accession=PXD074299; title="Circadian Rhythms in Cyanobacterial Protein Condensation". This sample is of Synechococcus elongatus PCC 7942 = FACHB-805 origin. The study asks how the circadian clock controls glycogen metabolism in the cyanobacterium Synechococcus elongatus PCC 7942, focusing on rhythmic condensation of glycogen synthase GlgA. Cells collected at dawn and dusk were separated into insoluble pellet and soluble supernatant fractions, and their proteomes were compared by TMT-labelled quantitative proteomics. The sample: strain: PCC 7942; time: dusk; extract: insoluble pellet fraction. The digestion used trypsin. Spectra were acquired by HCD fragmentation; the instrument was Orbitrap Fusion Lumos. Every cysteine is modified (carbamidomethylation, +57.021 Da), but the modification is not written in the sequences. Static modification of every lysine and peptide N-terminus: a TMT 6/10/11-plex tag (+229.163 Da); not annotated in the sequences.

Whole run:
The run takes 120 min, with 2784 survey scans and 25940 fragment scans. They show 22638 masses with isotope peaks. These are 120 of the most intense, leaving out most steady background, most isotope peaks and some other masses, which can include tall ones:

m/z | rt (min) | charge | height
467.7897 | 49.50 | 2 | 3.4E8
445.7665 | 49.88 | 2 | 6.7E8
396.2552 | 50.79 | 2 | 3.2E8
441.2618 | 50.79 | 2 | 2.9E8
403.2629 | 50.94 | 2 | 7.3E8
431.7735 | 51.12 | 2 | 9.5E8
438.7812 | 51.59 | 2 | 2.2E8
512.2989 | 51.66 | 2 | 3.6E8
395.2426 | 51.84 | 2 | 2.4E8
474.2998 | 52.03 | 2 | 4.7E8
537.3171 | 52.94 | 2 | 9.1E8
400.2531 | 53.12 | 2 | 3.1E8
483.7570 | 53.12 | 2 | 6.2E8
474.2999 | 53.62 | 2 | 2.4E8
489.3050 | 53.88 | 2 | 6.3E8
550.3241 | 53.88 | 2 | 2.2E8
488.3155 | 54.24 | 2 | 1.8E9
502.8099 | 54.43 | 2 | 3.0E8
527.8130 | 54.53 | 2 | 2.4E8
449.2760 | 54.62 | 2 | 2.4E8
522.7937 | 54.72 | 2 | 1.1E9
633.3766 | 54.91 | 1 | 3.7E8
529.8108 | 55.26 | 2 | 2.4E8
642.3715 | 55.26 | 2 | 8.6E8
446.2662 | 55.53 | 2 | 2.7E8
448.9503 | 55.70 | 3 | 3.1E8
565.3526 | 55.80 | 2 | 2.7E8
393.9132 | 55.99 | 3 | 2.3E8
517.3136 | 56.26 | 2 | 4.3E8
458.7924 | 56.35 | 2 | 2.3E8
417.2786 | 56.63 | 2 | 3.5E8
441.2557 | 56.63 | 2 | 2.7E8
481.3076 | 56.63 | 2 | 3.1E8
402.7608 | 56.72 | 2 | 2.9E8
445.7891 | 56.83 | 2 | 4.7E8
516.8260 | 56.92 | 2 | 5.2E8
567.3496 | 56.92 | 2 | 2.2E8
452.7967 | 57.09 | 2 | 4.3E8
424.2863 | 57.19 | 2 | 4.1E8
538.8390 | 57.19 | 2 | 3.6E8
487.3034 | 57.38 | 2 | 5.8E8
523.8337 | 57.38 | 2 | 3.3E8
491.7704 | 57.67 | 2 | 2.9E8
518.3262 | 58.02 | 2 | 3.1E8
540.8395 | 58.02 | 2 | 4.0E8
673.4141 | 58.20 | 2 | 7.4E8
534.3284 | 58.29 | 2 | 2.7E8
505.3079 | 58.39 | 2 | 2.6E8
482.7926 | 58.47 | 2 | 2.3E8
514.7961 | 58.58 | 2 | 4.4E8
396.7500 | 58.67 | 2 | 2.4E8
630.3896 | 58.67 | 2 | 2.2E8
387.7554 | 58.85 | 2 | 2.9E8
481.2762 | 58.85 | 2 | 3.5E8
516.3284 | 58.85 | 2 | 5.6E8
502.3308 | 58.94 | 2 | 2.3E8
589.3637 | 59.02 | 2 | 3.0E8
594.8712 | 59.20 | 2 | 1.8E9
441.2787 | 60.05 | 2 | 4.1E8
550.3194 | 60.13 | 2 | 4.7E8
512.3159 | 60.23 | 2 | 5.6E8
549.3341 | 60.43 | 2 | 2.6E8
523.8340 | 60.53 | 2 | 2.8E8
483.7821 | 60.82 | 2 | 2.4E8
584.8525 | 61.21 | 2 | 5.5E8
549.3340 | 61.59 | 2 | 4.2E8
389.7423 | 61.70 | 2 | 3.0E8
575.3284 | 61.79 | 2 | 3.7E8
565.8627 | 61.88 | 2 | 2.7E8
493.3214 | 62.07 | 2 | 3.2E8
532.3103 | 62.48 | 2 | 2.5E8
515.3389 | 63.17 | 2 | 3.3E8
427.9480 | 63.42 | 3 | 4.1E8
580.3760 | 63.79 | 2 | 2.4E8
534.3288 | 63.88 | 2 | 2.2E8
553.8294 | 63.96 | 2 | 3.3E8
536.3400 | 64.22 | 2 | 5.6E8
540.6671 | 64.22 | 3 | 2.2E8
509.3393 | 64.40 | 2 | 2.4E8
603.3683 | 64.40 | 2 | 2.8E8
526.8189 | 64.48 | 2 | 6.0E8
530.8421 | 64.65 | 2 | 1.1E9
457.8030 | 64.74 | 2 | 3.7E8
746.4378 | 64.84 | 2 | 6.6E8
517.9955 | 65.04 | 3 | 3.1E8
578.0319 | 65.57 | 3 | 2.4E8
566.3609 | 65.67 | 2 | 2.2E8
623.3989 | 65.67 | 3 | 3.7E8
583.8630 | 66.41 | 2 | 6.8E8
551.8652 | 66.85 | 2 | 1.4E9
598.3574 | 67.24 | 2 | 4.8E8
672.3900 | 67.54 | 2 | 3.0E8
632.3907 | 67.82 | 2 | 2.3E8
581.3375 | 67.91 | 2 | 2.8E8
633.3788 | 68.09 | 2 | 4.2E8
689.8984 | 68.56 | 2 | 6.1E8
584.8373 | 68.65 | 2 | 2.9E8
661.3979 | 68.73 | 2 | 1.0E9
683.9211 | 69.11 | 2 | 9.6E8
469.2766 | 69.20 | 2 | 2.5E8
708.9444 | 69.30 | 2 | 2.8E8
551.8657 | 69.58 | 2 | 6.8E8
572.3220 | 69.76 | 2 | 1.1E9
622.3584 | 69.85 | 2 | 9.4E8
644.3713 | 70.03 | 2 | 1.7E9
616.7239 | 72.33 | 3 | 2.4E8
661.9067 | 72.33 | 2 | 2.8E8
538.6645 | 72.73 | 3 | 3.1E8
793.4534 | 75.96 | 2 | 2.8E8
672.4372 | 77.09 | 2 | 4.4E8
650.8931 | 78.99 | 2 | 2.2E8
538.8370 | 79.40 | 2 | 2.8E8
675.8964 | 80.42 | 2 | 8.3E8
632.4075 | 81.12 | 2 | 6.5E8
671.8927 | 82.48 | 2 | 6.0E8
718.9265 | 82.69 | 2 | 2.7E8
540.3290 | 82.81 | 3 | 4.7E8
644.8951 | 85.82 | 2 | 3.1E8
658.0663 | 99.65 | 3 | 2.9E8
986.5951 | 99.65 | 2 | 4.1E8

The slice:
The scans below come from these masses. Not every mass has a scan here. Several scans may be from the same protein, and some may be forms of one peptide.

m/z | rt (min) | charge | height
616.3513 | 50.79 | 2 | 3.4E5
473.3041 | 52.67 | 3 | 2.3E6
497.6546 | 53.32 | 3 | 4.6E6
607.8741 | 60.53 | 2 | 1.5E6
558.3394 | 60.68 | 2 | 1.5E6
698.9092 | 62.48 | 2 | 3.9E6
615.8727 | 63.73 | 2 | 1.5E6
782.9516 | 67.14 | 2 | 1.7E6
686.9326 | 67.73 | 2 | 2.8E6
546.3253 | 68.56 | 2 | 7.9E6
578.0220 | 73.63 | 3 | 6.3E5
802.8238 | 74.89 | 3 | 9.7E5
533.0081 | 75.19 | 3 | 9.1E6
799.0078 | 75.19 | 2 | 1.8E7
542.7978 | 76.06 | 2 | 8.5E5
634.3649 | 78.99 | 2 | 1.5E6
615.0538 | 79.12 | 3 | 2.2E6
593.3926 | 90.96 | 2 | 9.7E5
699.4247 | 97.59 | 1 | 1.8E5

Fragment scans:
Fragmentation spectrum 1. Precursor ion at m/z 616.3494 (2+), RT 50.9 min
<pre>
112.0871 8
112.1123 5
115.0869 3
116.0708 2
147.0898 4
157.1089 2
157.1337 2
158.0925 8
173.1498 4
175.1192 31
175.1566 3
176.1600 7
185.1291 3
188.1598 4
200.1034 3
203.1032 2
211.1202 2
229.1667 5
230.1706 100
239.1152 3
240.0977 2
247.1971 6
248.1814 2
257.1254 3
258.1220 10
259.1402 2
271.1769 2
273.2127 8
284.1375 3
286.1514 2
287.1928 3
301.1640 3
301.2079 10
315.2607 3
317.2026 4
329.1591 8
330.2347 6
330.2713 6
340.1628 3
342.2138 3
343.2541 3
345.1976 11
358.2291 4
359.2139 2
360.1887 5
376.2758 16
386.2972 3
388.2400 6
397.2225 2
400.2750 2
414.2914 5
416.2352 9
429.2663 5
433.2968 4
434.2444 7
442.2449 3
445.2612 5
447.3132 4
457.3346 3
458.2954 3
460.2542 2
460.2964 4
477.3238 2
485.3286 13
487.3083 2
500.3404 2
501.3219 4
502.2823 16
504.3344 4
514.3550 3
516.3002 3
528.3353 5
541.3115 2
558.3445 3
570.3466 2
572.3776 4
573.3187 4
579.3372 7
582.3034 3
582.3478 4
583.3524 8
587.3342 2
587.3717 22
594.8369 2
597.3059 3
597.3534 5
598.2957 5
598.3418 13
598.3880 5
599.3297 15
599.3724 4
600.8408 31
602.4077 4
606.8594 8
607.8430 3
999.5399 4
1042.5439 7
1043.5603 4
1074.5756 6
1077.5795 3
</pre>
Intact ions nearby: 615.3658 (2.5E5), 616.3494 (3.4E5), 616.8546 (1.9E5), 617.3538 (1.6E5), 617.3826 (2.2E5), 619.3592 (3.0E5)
Peak annotations: no ion series assigned
Rank 1: no confident match

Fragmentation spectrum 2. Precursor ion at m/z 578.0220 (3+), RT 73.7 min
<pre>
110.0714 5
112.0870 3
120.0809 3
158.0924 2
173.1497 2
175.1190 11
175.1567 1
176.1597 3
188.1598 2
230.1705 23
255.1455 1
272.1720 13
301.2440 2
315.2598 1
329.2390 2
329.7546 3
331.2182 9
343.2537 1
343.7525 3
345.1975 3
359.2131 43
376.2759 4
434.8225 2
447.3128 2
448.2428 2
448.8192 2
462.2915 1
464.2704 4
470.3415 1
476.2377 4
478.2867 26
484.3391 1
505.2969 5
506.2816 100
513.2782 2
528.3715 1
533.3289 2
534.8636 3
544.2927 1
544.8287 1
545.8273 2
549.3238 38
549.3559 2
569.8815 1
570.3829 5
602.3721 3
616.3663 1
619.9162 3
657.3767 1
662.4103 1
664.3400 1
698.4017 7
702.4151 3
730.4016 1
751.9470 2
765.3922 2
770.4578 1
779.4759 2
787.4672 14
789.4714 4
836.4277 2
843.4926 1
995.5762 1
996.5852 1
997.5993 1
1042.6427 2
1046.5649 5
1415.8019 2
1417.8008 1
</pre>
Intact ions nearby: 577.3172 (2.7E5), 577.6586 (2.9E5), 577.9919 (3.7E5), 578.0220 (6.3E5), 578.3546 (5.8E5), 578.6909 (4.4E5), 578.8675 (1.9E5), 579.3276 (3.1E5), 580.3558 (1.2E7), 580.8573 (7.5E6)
Peak annotations: y1 +R 175.12 | y6 664.34 | y7 +T 765.39 | y8 +A 836.43 | y10 +PL 1046.56 | y11^2 +K 702.42 | b1 +V 329.24 | b2^2 +K 343.75 | b4^2 +PL 448.82 | b5^2 +A 484.34 | b6^2 +T 534.86 | b7^2 +A 570.38 | b8^2 +V 619.92 | b11^2 +FGD 779.48 | y1-17 158.09 | a1 301.24 | imm(R-17) 112.09 | imm(F) 120.08 | whole tag 230.17
Rank 1: VKPLATAVFGDR (90%)
Source protein: DUF3352 domain-containing protein (Synpcc7942_0614, Q31QM3)

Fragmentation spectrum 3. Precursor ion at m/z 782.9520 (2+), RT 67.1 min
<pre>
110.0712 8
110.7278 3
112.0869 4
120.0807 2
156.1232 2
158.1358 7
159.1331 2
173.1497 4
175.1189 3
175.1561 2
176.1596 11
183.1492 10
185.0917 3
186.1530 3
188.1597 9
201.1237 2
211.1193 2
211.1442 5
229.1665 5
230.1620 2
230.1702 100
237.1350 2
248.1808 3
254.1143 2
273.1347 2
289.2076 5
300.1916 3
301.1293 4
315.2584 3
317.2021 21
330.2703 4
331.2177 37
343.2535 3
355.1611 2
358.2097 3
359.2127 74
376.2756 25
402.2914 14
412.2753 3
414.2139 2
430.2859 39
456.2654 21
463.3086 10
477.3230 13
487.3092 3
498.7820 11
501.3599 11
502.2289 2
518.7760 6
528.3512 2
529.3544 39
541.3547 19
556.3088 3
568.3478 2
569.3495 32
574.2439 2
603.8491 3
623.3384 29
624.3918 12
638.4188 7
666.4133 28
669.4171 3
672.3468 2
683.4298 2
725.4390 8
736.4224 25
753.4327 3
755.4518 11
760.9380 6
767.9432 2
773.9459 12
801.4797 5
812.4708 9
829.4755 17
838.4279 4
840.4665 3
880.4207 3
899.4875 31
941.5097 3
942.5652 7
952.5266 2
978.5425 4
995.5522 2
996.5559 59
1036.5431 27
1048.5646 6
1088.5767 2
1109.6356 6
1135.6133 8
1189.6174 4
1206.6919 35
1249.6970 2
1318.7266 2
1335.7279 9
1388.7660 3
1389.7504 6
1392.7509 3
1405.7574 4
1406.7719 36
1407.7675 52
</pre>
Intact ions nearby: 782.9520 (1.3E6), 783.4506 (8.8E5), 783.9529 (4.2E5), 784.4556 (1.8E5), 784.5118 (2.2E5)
Peak annotations: y1 +K 376.28 | y2 +T 477.32 | y3 +F 624.39 | y4 +T 725.44 | y5 +S 812.47 | y7 +PS 996.56 | y7^2 498.78 | y8 +L 1109.64 | y9 +P 1206.69 | y9^2 603.85 | b1 +E 359.21 | b2 +P 456.27 | b3 +L 569.35 | b5 +PS 753.43 | b6 +S 840.47 | b7 +T 941.51 | b8 +F 1088.58 | y7-18 978.54 | a1 331.22 | a3 541.35 | precursor-18^2 773.95 | internal PL-28 183.15 | internal PS 185.09 | internal PL 211.14 | imm(F) 120.08 | whole tag 230.17
Rank 1: EPLPSSTFTK (99%)
Source protein: DUF3352 domain-containing protein (Synpcc7942_0614, Q31QM3)
Probably mixed in: SLVHYICSK (2+), giving b2 430.29 | y2 463.31 | b3 529.35 | y3 623.34 | b4 666.41 | y4 736.42 | b5 829.48 | y5 899.49 | b6 942.57 | y6 1036.54 | y7 1135.61 | b8 1189.62

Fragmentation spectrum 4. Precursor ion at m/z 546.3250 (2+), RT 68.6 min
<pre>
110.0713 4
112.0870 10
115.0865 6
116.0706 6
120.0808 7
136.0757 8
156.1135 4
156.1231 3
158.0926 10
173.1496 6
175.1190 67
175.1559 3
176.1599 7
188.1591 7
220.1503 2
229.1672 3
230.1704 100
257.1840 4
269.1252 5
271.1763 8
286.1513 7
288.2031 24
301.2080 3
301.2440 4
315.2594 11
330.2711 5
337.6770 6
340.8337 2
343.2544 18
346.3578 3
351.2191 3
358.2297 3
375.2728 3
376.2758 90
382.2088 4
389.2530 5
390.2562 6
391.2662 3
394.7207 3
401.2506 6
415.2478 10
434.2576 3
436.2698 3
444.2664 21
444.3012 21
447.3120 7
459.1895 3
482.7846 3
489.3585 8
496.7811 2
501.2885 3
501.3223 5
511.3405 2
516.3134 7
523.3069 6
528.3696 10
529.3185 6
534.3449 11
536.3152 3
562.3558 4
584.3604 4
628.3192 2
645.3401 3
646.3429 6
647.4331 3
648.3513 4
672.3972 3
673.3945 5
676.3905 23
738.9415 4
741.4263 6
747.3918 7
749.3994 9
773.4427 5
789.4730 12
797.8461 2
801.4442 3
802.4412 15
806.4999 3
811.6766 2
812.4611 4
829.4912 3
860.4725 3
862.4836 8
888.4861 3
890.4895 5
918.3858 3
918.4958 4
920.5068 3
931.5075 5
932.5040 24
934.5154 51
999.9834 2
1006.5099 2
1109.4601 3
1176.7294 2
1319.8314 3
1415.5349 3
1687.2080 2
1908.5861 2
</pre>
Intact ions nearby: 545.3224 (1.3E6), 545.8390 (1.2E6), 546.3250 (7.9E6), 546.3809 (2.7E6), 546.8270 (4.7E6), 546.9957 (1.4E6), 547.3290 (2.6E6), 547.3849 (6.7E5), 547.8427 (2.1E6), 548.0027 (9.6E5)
Peak annotations: y1 +R 175.12 | y5 648.35 | y6 +T 749.40 | b1 +L 343.25 | b2 +T 444.30 | b4 +TM 676.39 | b5 +L 789.47 | y1-17 158.09 | y2-17 286.15 | a1 315.26 | imm(R-17) 112.09 | whole tag 230.17
Rank 1: LTTMLQR (90%)
Source protein: 3'-5' exonuclease (Synpcc7942_0678, Q31QF9)

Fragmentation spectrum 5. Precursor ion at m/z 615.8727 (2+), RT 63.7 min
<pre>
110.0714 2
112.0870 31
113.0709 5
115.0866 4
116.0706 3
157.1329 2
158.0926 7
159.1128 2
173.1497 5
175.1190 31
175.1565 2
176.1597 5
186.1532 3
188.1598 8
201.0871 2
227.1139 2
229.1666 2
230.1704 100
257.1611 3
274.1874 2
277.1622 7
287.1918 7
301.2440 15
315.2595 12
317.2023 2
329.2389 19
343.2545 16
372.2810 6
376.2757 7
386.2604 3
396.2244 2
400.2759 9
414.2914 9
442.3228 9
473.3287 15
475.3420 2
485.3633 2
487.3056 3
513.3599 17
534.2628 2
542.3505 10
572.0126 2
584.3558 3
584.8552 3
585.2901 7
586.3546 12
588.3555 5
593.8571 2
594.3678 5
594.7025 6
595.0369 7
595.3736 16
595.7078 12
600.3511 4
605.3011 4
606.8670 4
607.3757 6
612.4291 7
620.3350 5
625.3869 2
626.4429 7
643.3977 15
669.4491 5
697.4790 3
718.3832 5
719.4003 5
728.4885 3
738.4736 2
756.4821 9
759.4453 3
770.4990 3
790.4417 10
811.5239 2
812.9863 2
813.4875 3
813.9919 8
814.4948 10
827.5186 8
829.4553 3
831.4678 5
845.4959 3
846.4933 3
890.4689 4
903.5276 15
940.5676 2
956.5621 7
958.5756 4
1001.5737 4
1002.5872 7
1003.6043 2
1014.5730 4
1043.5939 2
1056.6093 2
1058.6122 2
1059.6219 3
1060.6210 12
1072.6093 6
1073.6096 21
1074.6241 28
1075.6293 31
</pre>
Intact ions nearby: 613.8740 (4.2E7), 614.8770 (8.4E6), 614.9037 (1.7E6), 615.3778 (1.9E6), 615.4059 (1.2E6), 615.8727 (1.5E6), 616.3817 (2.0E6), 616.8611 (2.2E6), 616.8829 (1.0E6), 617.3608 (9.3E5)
Peak annotations: y1 +R 175.12 | y6 534.26 | y7 +A 605.30 | y8 +L 718.38 | y9 +I 831.47 | b1 +G 287.19 | b2 +I 400.28 | b3 +I 513.36 | b4 +L 626.44 | b5 +A 697.48 | b7 +GG 811.52 | y1-17 158.09 | a2 372.28 | a3 485.36 | precursor-18^2 606.87 | imm(R-17) 112.09 | whole tag 230.17
Rank 1: GIILAGGSGTR (95%)
Source protein: Glucose-1-phosphate thymidylyltransferase (Synpcc7942_2101, Q31LD8)
Probably mixed in: VIAVGTTSVR (2+), giving y2 274.19 | b2 442.32 | b4 612.43 | y6 620.34 | b5 669.45 | y7 719.40 | b6 770.50 | y8 790.44 | y9 903.53 | b8 958.58

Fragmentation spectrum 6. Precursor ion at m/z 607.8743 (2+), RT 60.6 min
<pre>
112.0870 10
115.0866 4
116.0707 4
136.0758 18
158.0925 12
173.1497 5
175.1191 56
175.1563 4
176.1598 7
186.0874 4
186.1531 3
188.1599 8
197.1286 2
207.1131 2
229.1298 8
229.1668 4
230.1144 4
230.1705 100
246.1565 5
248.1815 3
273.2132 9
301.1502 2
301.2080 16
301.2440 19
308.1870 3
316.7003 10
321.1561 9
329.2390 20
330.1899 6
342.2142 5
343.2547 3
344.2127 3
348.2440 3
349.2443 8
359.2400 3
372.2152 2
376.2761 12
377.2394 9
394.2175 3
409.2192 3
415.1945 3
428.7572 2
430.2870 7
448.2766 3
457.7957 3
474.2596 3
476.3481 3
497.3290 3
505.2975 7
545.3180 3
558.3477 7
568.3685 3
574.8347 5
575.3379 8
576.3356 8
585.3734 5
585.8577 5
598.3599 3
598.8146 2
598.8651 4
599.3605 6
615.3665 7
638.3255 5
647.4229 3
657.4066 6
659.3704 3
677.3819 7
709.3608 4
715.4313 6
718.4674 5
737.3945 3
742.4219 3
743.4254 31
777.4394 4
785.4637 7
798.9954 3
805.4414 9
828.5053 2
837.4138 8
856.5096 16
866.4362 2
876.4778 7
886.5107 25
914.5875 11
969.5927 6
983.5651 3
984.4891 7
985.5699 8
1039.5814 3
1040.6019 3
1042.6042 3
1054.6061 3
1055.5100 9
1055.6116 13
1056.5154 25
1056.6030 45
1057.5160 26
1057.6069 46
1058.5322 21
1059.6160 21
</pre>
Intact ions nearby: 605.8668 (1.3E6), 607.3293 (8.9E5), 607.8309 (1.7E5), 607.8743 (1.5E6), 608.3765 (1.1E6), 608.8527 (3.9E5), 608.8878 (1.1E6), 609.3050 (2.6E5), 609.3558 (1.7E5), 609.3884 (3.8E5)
Peak annotations: y1 +R 175.12 | y2 +A 246.16 | y3 +L 359.24 | y6 +GQI 657.41 | y7 +Q 785.46 | y8 +T 886.51 | b1 +V 329.24 | b2 +T 430.29 | b3 +Q 558.35 | b4 +G 615.37 | b5 +Q 743.43 | b6 +I 856.51 | b7 +L 969.59 | y1-17 158.09 | y2-17 229.13 | y3-17 342.21 | a1 301.24 | a5 715.43 | a6 828.51 | precursor-18^2 598.87 | precursor-17^2 599.36 | internal TQGQ 415.19 | imm(R-17) 112.09 | whole tag 230.17
Rank 1: VTQGQILAR (99%)
Source protein: Hemolysin secretion protein-like (Synpcc7942_1904, Q31LY5)
Probably mixed in: FQATQAYR (2+), giving y3 409.22 | b2 505.30 | b3 576.34 | y5 638.33 | b4 677.38 | y6 709.36 | b5 805.44 | y7 837.41 | b6 876.48

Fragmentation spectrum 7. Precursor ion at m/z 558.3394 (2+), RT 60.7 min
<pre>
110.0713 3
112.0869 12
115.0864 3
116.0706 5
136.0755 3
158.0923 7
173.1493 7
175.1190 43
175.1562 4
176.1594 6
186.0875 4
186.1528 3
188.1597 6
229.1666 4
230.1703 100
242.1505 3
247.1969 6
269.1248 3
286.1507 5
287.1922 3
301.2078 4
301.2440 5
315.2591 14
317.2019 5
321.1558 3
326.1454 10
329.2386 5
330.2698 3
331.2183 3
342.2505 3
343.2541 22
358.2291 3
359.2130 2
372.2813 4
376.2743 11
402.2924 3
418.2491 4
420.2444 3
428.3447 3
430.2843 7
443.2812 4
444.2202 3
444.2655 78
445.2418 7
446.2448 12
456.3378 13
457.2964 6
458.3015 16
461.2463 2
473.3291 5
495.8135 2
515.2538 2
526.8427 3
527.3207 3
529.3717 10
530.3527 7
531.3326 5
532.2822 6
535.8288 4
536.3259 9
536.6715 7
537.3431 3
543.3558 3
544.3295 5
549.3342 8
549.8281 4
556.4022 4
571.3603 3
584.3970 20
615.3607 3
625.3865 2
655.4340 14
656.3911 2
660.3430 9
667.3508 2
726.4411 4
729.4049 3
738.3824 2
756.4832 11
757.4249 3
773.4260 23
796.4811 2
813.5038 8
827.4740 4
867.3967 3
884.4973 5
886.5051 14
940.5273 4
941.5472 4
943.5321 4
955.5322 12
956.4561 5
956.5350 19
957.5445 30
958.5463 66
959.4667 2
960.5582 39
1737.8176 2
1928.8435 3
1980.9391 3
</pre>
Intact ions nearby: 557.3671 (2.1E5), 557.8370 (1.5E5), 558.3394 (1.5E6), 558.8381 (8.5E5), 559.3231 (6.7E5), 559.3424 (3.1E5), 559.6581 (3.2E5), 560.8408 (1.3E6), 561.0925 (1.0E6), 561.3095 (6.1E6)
Peak annotations: y1 +R 175.12 | y4 +TGQ 461.25 | y5 +A 532.28 | y6 +Q 660.34 | y7 +L 773.43 | b1 +L 343.25 | b2 +L 456.34 | b3 +Q 584.40 | b4 +A 655.43 | b5 +T 756.48 | b6 +G 813.50 | y1-17 158.09 | y2-17 286.15 | y4-17 444.22 | y5-17 515.25 | b6-17 796.48 | a1 315.26 | a2 428.34 | a3 556.40 | precursor-18^2 549.33 | precursor-17^2 549.83 | imm(R-17) 112.09 | whole tag 230.17
Rank 1: LLQATGQR (99%)
Source protein: Uncharacterized AAA domain-containing protein ycf46 (Synpcc7942_1620, Q31MR9)

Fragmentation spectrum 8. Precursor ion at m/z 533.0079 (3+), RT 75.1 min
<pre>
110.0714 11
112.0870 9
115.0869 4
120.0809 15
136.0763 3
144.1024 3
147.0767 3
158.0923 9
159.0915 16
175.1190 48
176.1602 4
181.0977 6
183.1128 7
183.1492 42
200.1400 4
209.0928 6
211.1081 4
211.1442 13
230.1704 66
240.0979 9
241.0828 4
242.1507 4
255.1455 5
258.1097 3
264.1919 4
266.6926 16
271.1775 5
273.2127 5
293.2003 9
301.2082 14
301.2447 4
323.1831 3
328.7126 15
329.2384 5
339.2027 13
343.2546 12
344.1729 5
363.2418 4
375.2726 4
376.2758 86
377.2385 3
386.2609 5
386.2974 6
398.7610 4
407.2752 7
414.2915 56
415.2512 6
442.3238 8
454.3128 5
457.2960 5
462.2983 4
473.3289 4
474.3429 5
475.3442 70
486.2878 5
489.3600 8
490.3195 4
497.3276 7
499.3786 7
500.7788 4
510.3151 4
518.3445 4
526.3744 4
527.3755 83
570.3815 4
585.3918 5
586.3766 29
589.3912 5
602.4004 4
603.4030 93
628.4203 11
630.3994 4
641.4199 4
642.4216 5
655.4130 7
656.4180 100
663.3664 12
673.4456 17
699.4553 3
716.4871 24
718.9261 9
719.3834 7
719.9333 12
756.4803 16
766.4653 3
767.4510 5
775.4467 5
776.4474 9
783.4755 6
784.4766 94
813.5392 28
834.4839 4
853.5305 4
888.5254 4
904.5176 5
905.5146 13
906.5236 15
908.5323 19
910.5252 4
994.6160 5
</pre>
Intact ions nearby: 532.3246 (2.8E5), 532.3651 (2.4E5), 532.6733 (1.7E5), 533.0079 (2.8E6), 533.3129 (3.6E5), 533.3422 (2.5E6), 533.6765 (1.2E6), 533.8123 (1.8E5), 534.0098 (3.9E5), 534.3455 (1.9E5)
Peak annotations: y1 +K 376.28 | y2 +V 475.34 | y3 +Q 603.40 | y4 +L 716.49 | y5 +P 813.54 | y5^2 407.28 | b1 +A 301.21 | b2 +L 414.29 | b3 +L 527.38 | b4 +E 656.42 | b5 +Q 784.48 | b7 +PL 994.62 | y3-18 585.39 | y3-17 586.38 | y4-17 699.46 | y5-17^2 398.76 | b5-18 766.47 | b5-17 767.45 | a1 273.21 | a2 386.30 | a3 499.38 | a4 628.42 | a5 756.48 | internal PL-28 183.15 | internal PL 211.14 | internal EQ-18 240.10 | internal LQ 242.15 | internal EQ 258.11 | internal QPL 339.20 | whole tag 230.17
Rank 1: ALLEQPLQVK (99%)
Source protein: Carbamoyl phosphate synthase large chain (carB, Q31QC6)

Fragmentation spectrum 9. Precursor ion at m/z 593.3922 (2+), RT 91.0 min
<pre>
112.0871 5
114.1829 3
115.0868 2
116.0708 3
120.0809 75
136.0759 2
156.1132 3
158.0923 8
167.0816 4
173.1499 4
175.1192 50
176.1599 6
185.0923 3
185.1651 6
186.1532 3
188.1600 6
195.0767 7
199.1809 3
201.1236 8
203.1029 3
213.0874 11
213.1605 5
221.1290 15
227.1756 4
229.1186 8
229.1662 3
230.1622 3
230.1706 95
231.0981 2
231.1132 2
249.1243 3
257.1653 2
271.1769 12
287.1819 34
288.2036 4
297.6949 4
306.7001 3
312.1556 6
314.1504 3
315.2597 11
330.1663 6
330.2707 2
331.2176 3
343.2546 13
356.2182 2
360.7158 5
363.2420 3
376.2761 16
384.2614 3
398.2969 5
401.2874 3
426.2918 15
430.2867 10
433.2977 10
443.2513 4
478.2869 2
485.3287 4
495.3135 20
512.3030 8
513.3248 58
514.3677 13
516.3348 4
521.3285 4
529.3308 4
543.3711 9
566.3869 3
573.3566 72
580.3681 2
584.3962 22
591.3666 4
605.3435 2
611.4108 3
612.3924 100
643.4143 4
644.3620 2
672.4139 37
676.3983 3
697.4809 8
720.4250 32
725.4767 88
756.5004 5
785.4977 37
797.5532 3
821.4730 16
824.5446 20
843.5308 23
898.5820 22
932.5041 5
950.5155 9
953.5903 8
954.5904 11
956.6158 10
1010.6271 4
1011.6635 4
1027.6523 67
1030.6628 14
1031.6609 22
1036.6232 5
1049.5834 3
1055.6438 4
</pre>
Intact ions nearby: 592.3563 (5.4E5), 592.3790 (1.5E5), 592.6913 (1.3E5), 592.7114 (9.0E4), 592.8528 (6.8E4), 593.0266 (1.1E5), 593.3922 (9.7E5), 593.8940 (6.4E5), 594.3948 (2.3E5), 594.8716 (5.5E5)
Peak annotations: y1 +R 175.12 | y2 +L 288.20 | y3 +L 401.29 | y4 +L 514.37 | y5 +E 643.41 | y6 +I 756.50 | y7 +S 843.53 | b1 +L 343.25 | b2 +S 430.29 | b3 +I 543.37 | b4 +E 672.41 | b5 +L 785.50 | b6 +L 898.58 | b7 +L 1011.66 | y1-17 158.09 | y2-17 271.18 | y3-17 384.26 | a1 315.26 | internal SIE-18 312.16 | internal SIE 330.17 | internal IEL 356.22 | internal SIEL 443.25 | imm(R-17) 112.09 | whole tag 230.17
Rank 1: LSIELLLR (99%)
Source protein: DUF3352 domain-containing protein (Synpcc7942_0614, Q31QM3)

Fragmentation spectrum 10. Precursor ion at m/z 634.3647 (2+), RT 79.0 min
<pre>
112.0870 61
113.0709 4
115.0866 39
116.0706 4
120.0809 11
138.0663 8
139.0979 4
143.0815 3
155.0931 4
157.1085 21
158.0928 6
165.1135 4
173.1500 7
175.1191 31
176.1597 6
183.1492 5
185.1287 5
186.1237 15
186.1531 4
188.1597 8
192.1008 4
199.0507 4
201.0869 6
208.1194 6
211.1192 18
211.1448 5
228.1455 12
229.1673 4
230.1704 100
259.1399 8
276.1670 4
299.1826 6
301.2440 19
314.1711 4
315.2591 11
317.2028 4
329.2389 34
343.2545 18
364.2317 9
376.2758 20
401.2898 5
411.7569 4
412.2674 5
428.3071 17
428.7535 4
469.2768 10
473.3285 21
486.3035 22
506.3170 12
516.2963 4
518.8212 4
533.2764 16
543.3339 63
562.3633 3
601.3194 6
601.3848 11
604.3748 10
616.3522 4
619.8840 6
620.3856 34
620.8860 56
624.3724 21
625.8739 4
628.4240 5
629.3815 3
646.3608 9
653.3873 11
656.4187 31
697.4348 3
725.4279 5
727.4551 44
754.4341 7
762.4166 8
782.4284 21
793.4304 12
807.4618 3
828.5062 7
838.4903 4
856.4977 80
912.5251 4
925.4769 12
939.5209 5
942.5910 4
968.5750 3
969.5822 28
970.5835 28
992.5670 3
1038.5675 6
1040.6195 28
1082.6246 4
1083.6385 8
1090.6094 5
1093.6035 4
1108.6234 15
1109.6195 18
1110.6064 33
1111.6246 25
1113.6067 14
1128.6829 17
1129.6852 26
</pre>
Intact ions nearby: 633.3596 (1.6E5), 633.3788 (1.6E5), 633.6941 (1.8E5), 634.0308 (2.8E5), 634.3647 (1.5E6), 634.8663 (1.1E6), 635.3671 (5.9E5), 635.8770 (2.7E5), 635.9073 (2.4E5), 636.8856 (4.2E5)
Peak annotations: y1 +R 175.12 | y2 +T 276.17 | y4 +PL 486.30 | y6 +FE 762.42 | y7 +Y 925.48 | b1 +L 343.25 | b2 +Y 506.32 | b3 +F 653.39 | b4 +E 782.43 | b6 +PL 992.57 | b7 +T 1093.60 | y1-18 157.11 | y1-17 158.09 | y2-17 259.14 | y4-17 469.28 | a1 315.26 | a4 754.43 | imm(R-17) 112.09 | imm(F) 120.08 | whole tag 230.17
Rank 1: LYFEPLTR (90%)
Source protein: Carbamoyl phosphate synthase large chain (carB, Q31QC6)

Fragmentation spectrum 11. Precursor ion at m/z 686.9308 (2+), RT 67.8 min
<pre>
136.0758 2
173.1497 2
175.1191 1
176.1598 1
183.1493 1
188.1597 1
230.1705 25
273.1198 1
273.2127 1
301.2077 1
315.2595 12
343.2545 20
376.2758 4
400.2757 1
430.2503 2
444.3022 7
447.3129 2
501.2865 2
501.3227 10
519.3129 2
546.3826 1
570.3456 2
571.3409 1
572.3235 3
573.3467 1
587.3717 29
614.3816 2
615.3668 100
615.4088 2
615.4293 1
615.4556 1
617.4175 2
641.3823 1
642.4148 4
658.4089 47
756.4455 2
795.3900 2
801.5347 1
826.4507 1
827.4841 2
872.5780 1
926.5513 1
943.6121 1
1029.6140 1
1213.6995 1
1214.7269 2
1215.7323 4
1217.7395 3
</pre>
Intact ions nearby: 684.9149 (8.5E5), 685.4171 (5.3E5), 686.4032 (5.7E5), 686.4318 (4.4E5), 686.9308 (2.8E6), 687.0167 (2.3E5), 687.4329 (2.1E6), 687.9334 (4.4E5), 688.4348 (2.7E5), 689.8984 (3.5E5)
Peak annotations: y1 +K 376.28 | y2 +A 447.31 | y3 +V 546.38 | y4 +A 617.42 | y6 +IA 801.53 | y7 +A 872.58 | y8 +A 943.61 | b1 +A 301.21 | b2 +E 430.25 | b3 +A 501.29 | b4 +A 572.32 | b6 +IA 756.45 | b7 +A 827.48 | b8 +V 926.55 | a1 273.21 | whole tag 230.17
Rank 1: AEAAIAAVAK (90%)
Source protein: Uncharacterized AAA domain-containing protein ycf46 (Synpcc7942_1620, Q31MR9)

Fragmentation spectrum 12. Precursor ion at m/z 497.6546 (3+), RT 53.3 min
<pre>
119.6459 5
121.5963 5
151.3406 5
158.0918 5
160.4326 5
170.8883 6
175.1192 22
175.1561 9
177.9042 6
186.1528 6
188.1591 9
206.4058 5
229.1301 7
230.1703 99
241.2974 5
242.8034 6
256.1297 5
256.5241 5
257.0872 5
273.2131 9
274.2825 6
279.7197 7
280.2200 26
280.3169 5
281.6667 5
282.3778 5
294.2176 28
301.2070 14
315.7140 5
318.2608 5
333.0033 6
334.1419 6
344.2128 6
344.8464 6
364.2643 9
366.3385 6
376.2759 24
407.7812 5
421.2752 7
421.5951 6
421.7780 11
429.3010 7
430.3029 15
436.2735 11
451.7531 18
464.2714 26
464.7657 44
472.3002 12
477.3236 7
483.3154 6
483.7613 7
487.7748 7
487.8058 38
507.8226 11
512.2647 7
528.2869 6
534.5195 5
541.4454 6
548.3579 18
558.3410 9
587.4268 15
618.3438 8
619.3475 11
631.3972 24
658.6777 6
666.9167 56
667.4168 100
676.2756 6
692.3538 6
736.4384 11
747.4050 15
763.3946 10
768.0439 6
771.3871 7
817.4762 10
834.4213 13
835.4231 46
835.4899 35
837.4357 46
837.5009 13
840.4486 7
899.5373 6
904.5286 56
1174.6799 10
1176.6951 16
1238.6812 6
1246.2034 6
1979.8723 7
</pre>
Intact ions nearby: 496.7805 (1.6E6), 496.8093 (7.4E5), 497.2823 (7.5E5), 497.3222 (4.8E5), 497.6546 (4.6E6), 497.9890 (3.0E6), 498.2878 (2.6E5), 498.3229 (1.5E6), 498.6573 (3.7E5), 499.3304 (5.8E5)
Peak annotations: y1 +K 376.28 | y2 +T 477.32 | y3 +A 548.36 | y5 +ST 736.44 | y7 +PA 904.53 | b1 +K 587.43 | b1^2 294.22 | b4^2 +PAS 421.78 | b5^2 +T 472.30 | b6^2 +A 507.82 | b7^2 +T 558.34 | y4-18 631.40 | whole tag 230.17
Rank 1: KPASTATK (99%)
Source protein: Uncharacterized protein (Synpcc7942_2042, Q31LJ7)

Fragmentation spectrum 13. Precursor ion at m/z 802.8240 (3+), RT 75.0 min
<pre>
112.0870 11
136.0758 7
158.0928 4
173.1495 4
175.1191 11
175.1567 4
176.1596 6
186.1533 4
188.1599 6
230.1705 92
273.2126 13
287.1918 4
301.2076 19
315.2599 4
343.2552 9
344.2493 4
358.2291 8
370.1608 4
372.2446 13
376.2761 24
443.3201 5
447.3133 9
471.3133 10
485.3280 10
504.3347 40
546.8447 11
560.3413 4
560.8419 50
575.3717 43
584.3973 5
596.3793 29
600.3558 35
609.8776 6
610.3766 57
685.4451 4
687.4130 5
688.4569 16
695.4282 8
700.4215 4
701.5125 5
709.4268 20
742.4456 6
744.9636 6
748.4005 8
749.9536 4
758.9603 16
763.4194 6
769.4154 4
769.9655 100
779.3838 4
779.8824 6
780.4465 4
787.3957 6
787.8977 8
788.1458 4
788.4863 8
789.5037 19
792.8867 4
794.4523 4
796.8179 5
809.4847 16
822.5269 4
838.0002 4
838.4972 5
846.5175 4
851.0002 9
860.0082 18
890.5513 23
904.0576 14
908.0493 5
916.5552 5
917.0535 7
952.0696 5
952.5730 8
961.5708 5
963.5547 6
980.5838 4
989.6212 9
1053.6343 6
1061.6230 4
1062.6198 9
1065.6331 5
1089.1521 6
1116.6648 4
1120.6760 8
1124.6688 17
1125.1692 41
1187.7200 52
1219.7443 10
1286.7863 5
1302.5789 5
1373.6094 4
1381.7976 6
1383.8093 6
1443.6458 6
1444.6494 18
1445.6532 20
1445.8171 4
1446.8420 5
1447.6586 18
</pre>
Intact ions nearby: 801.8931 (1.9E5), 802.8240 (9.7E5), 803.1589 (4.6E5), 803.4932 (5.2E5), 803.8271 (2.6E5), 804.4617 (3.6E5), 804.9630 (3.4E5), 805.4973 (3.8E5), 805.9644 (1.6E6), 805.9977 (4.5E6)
Peak annotations: y1 +K 376.28 | y2 +A 447.31 | y3 +G 504.33 | y4 +A 575.37 | y5 +I 688.46 | y6 +T 789.50 | y7 +T 890.55 | y8 +V 989.62 | y10 +PT 1187.72 | y11 +V 1286.79 | y12^2 +K 822.53 | y13^2 +Y 904.06 | y14^2 +D 961.57 | y16^2 +AL 1053.63 | b1 +A 301.21 | b2 +A 372.24 | b3 +L 485.33 | b4 +D 600.36 | b5 +Y 763.42 | b6 +K 1120.68 | b6^2 560.84 | b7 +V 1219.74 | b7^2 610.38 | b9^2 +PT 709.43 | b10^2 +V 758.96 | b11^2 +T 809.48 | b12^2 +T 860.01 | b13^2 +I 916.56 | b14^2 +A 952.07 | b15^2 +G 980.58 | y14-18^2 952.57 | b9-18^2 700.42 | b10-18^2 749.95 | b12-18^2 851.00 | a1 273.21 | a2 344.25 | precursor-18^3 796.82 | imm(Y) 136.08 | whole tag 230.17 | b13^2 iso1 917.05
Rank 1: AALDYKVPTVTTIAGAK (99%)
Source protein: Carbamoyl phosphate synthase large chain (carB, Q31QC6)

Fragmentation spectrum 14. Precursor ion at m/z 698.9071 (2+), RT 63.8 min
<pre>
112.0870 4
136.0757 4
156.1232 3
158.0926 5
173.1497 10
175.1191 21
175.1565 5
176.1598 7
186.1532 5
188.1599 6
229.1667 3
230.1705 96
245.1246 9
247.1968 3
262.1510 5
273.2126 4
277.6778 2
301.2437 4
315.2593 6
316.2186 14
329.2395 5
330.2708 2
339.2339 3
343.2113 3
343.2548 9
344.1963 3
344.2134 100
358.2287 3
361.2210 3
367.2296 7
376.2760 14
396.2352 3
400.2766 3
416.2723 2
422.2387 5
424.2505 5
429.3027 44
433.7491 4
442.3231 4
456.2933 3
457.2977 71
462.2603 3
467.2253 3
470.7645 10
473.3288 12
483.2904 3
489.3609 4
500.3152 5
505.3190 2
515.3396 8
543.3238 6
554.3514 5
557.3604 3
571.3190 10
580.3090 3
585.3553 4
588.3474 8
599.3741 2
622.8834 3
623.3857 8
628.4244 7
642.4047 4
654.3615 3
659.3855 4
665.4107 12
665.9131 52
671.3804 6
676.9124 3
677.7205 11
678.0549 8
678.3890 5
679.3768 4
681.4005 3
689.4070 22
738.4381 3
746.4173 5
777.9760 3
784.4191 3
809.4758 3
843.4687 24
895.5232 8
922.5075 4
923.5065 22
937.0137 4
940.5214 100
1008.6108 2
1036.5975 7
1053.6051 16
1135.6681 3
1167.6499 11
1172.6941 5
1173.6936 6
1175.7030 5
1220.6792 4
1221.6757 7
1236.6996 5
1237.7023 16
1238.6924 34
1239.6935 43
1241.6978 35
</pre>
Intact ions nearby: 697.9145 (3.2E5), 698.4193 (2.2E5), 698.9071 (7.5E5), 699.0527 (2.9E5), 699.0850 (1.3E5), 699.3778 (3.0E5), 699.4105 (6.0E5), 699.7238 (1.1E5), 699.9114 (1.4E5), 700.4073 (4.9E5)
Peak annotations: y1 +R 175.12 | y2 +S 262.15 | y3 +V 361.22 | y6 +GGL 588.35 | y7 +A 659.39 | y8 +S 746.42 | y9 +P 843.47 | y9^2 422.24 | y10 +P 940.52 | y10^2 470.76 | y11 +L 1053.61 | b1 +N 344.21 | b2 +L 457.30 | b3 +P 554.35 | b5 +PS 738.44 | b6 +A 809.48 | b9 +GGL 1036.60 | b10 +V 1135.67 | y1-17 158.09 | y2-17 245.12 | y3-18 343.21 | y3-17 344.20 | y4-18 456.29 | y6-17 571.32 | y10-18 922.51 | a1 316.22 | a2 429.30 | a9 1008.61 | internal PPSAGG 467.23 | imm(R-17) 112.09 | whole tag 230.17
Rank 1: NLPPSAGGLVSR (99%)
Source protein: General secretion pathway protein D (Synpcc7942_2450, Q31KD9)

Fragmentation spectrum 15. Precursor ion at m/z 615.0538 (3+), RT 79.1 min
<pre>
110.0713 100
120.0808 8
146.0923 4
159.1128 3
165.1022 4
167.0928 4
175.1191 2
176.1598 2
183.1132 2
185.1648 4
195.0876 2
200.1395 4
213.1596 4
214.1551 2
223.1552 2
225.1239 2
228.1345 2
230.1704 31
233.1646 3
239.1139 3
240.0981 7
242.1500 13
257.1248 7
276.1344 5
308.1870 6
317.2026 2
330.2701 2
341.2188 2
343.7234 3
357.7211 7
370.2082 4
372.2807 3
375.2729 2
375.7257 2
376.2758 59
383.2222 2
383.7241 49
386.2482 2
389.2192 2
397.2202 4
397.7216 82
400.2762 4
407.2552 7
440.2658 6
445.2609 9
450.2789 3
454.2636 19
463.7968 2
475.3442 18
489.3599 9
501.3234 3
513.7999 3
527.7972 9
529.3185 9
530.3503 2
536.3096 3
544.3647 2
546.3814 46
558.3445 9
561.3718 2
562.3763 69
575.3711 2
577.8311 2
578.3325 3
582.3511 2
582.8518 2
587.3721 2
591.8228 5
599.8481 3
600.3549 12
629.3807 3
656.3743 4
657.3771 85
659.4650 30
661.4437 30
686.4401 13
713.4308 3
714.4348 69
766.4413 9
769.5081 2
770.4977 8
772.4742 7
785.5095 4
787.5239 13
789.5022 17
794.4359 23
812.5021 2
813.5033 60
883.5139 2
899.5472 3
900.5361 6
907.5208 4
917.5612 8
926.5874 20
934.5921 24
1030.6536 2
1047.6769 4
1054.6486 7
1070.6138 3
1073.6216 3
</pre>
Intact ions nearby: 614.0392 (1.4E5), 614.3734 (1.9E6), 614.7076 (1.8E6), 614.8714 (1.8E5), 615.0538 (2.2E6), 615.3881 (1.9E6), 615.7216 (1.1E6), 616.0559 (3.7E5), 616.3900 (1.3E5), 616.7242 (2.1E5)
Peak annotations: y1 +K 376.28 | y2 +V 475.34 | y3 +S 562.38 | y4 +V 661.44 | y5 +Q 789.50 | y6 +Q 917.56 | y7 +L 1030.65 | b1 +S 317.20 | b2 +Q 445.26 | b3 +L 558.34 | b5 +GV 714.43 | b6 +V 813.50 | b7 +L 926.59 | b8 +Q 1054.65 | y3-18 544.36 | y5-17 772.47 | y5-18^2 386.25 | y6-18 899.55 | y6-17 900.54 | y6-18^2 450.28 | a3 530.35 | a5 686.44 | a6 785.51 | internal VLQ 341.22 | internal LQQ 370.21 | whole tag 230.17
Rank 1: SQLGVVLQQVSVK (99%)
Source protein: ATPase (sek0043, Q8GMQ4)
Probably mixed in: GIEAGHIFQLGLK (3+), giving b2 400.28 | y2 489.36 | b3 529.32 | y3 546.38 | b4 600.35 | b5 657.38 | y4 659.47 | y5 787.52 | b6 794.44 | b7 907.52 | y6 934.59 | y7 1047.68

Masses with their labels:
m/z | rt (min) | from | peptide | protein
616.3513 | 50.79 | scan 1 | no label | -
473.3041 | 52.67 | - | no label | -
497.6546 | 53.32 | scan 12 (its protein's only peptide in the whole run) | KPASTATK | Uncharacterized protein (Q31LJ7) (rests on one peptide)
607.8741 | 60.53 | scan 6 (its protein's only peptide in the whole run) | VTQGQILAR | Hemolysin secretion protein-like (Q31LY5) (rests on one peptide)
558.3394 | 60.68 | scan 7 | LLQATGQR | Uncharacterized AAA domain-containing protein ycf46 (Q31MR9)
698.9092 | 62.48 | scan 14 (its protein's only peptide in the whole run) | NLPPSAGGLVSR | General secretion pathway protein D (Q31KD9) (rests on one peptide)
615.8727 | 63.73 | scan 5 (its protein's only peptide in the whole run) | GIILAGGSGTR | Glucose-1-phosphate thymidylyltransferase (Q31LD8) (rests on one peptide)
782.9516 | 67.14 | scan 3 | EPLPSSTFTK | DUF3352 domain-containing protein (Q31QM3)
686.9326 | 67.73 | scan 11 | AEAAIAAVAK | Uncharacterized AAA domain-containing protein ycf46 (Q31MR9)
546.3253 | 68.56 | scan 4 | LTTMLQR | 3'-5' exonuclease (Q31QF9)
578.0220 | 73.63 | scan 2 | VKPLATAVFGDR | DUF3352 domain-containing protein (Q31QM3)
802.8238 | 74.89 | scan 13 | AALDYKVPTVTTIAGAK | carB
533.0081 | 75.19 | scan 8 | ALLEQPLQVK | carB
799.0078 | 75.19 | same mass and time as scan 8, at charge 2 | ALLEQPLQVK | carB
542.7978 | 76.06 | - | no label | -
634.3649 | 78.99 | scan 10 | LYFEPLTR | carB
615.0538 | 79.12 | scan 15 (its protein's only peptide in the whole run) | SQLGVVLQQVSVK | ATPase (Q8GMQ4) (rests on one peptide)
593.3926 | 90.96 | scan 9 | LSIELLLR | DUF3352 domain-containing protein (Q31QM3)
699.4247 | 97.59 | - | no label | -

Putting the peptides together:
- Scans 2, 3 and 9: 3 peptides of DUF3352 domain-containing protein (Synpcc7942_0614, Q31QM3). These scans cover residues 188-199, 298-307 and 551-558 of its 559 residues.
- Scans 7 and 11: 2 peptides of Uncharacterized AAA domain-containing protein ycf46 (Synpcc7942_1620, Q31MR9). These scans cover residues 29-38 and 155-162 of its 501 residues.
- Scans 8, 10 and 13: 3 peptides of Carbamoyl phosphate synthase large chain (carB, Q31QC6). These scans cover residues 629-636, 1055-1071 and 1079-1088 of its 1097 residues.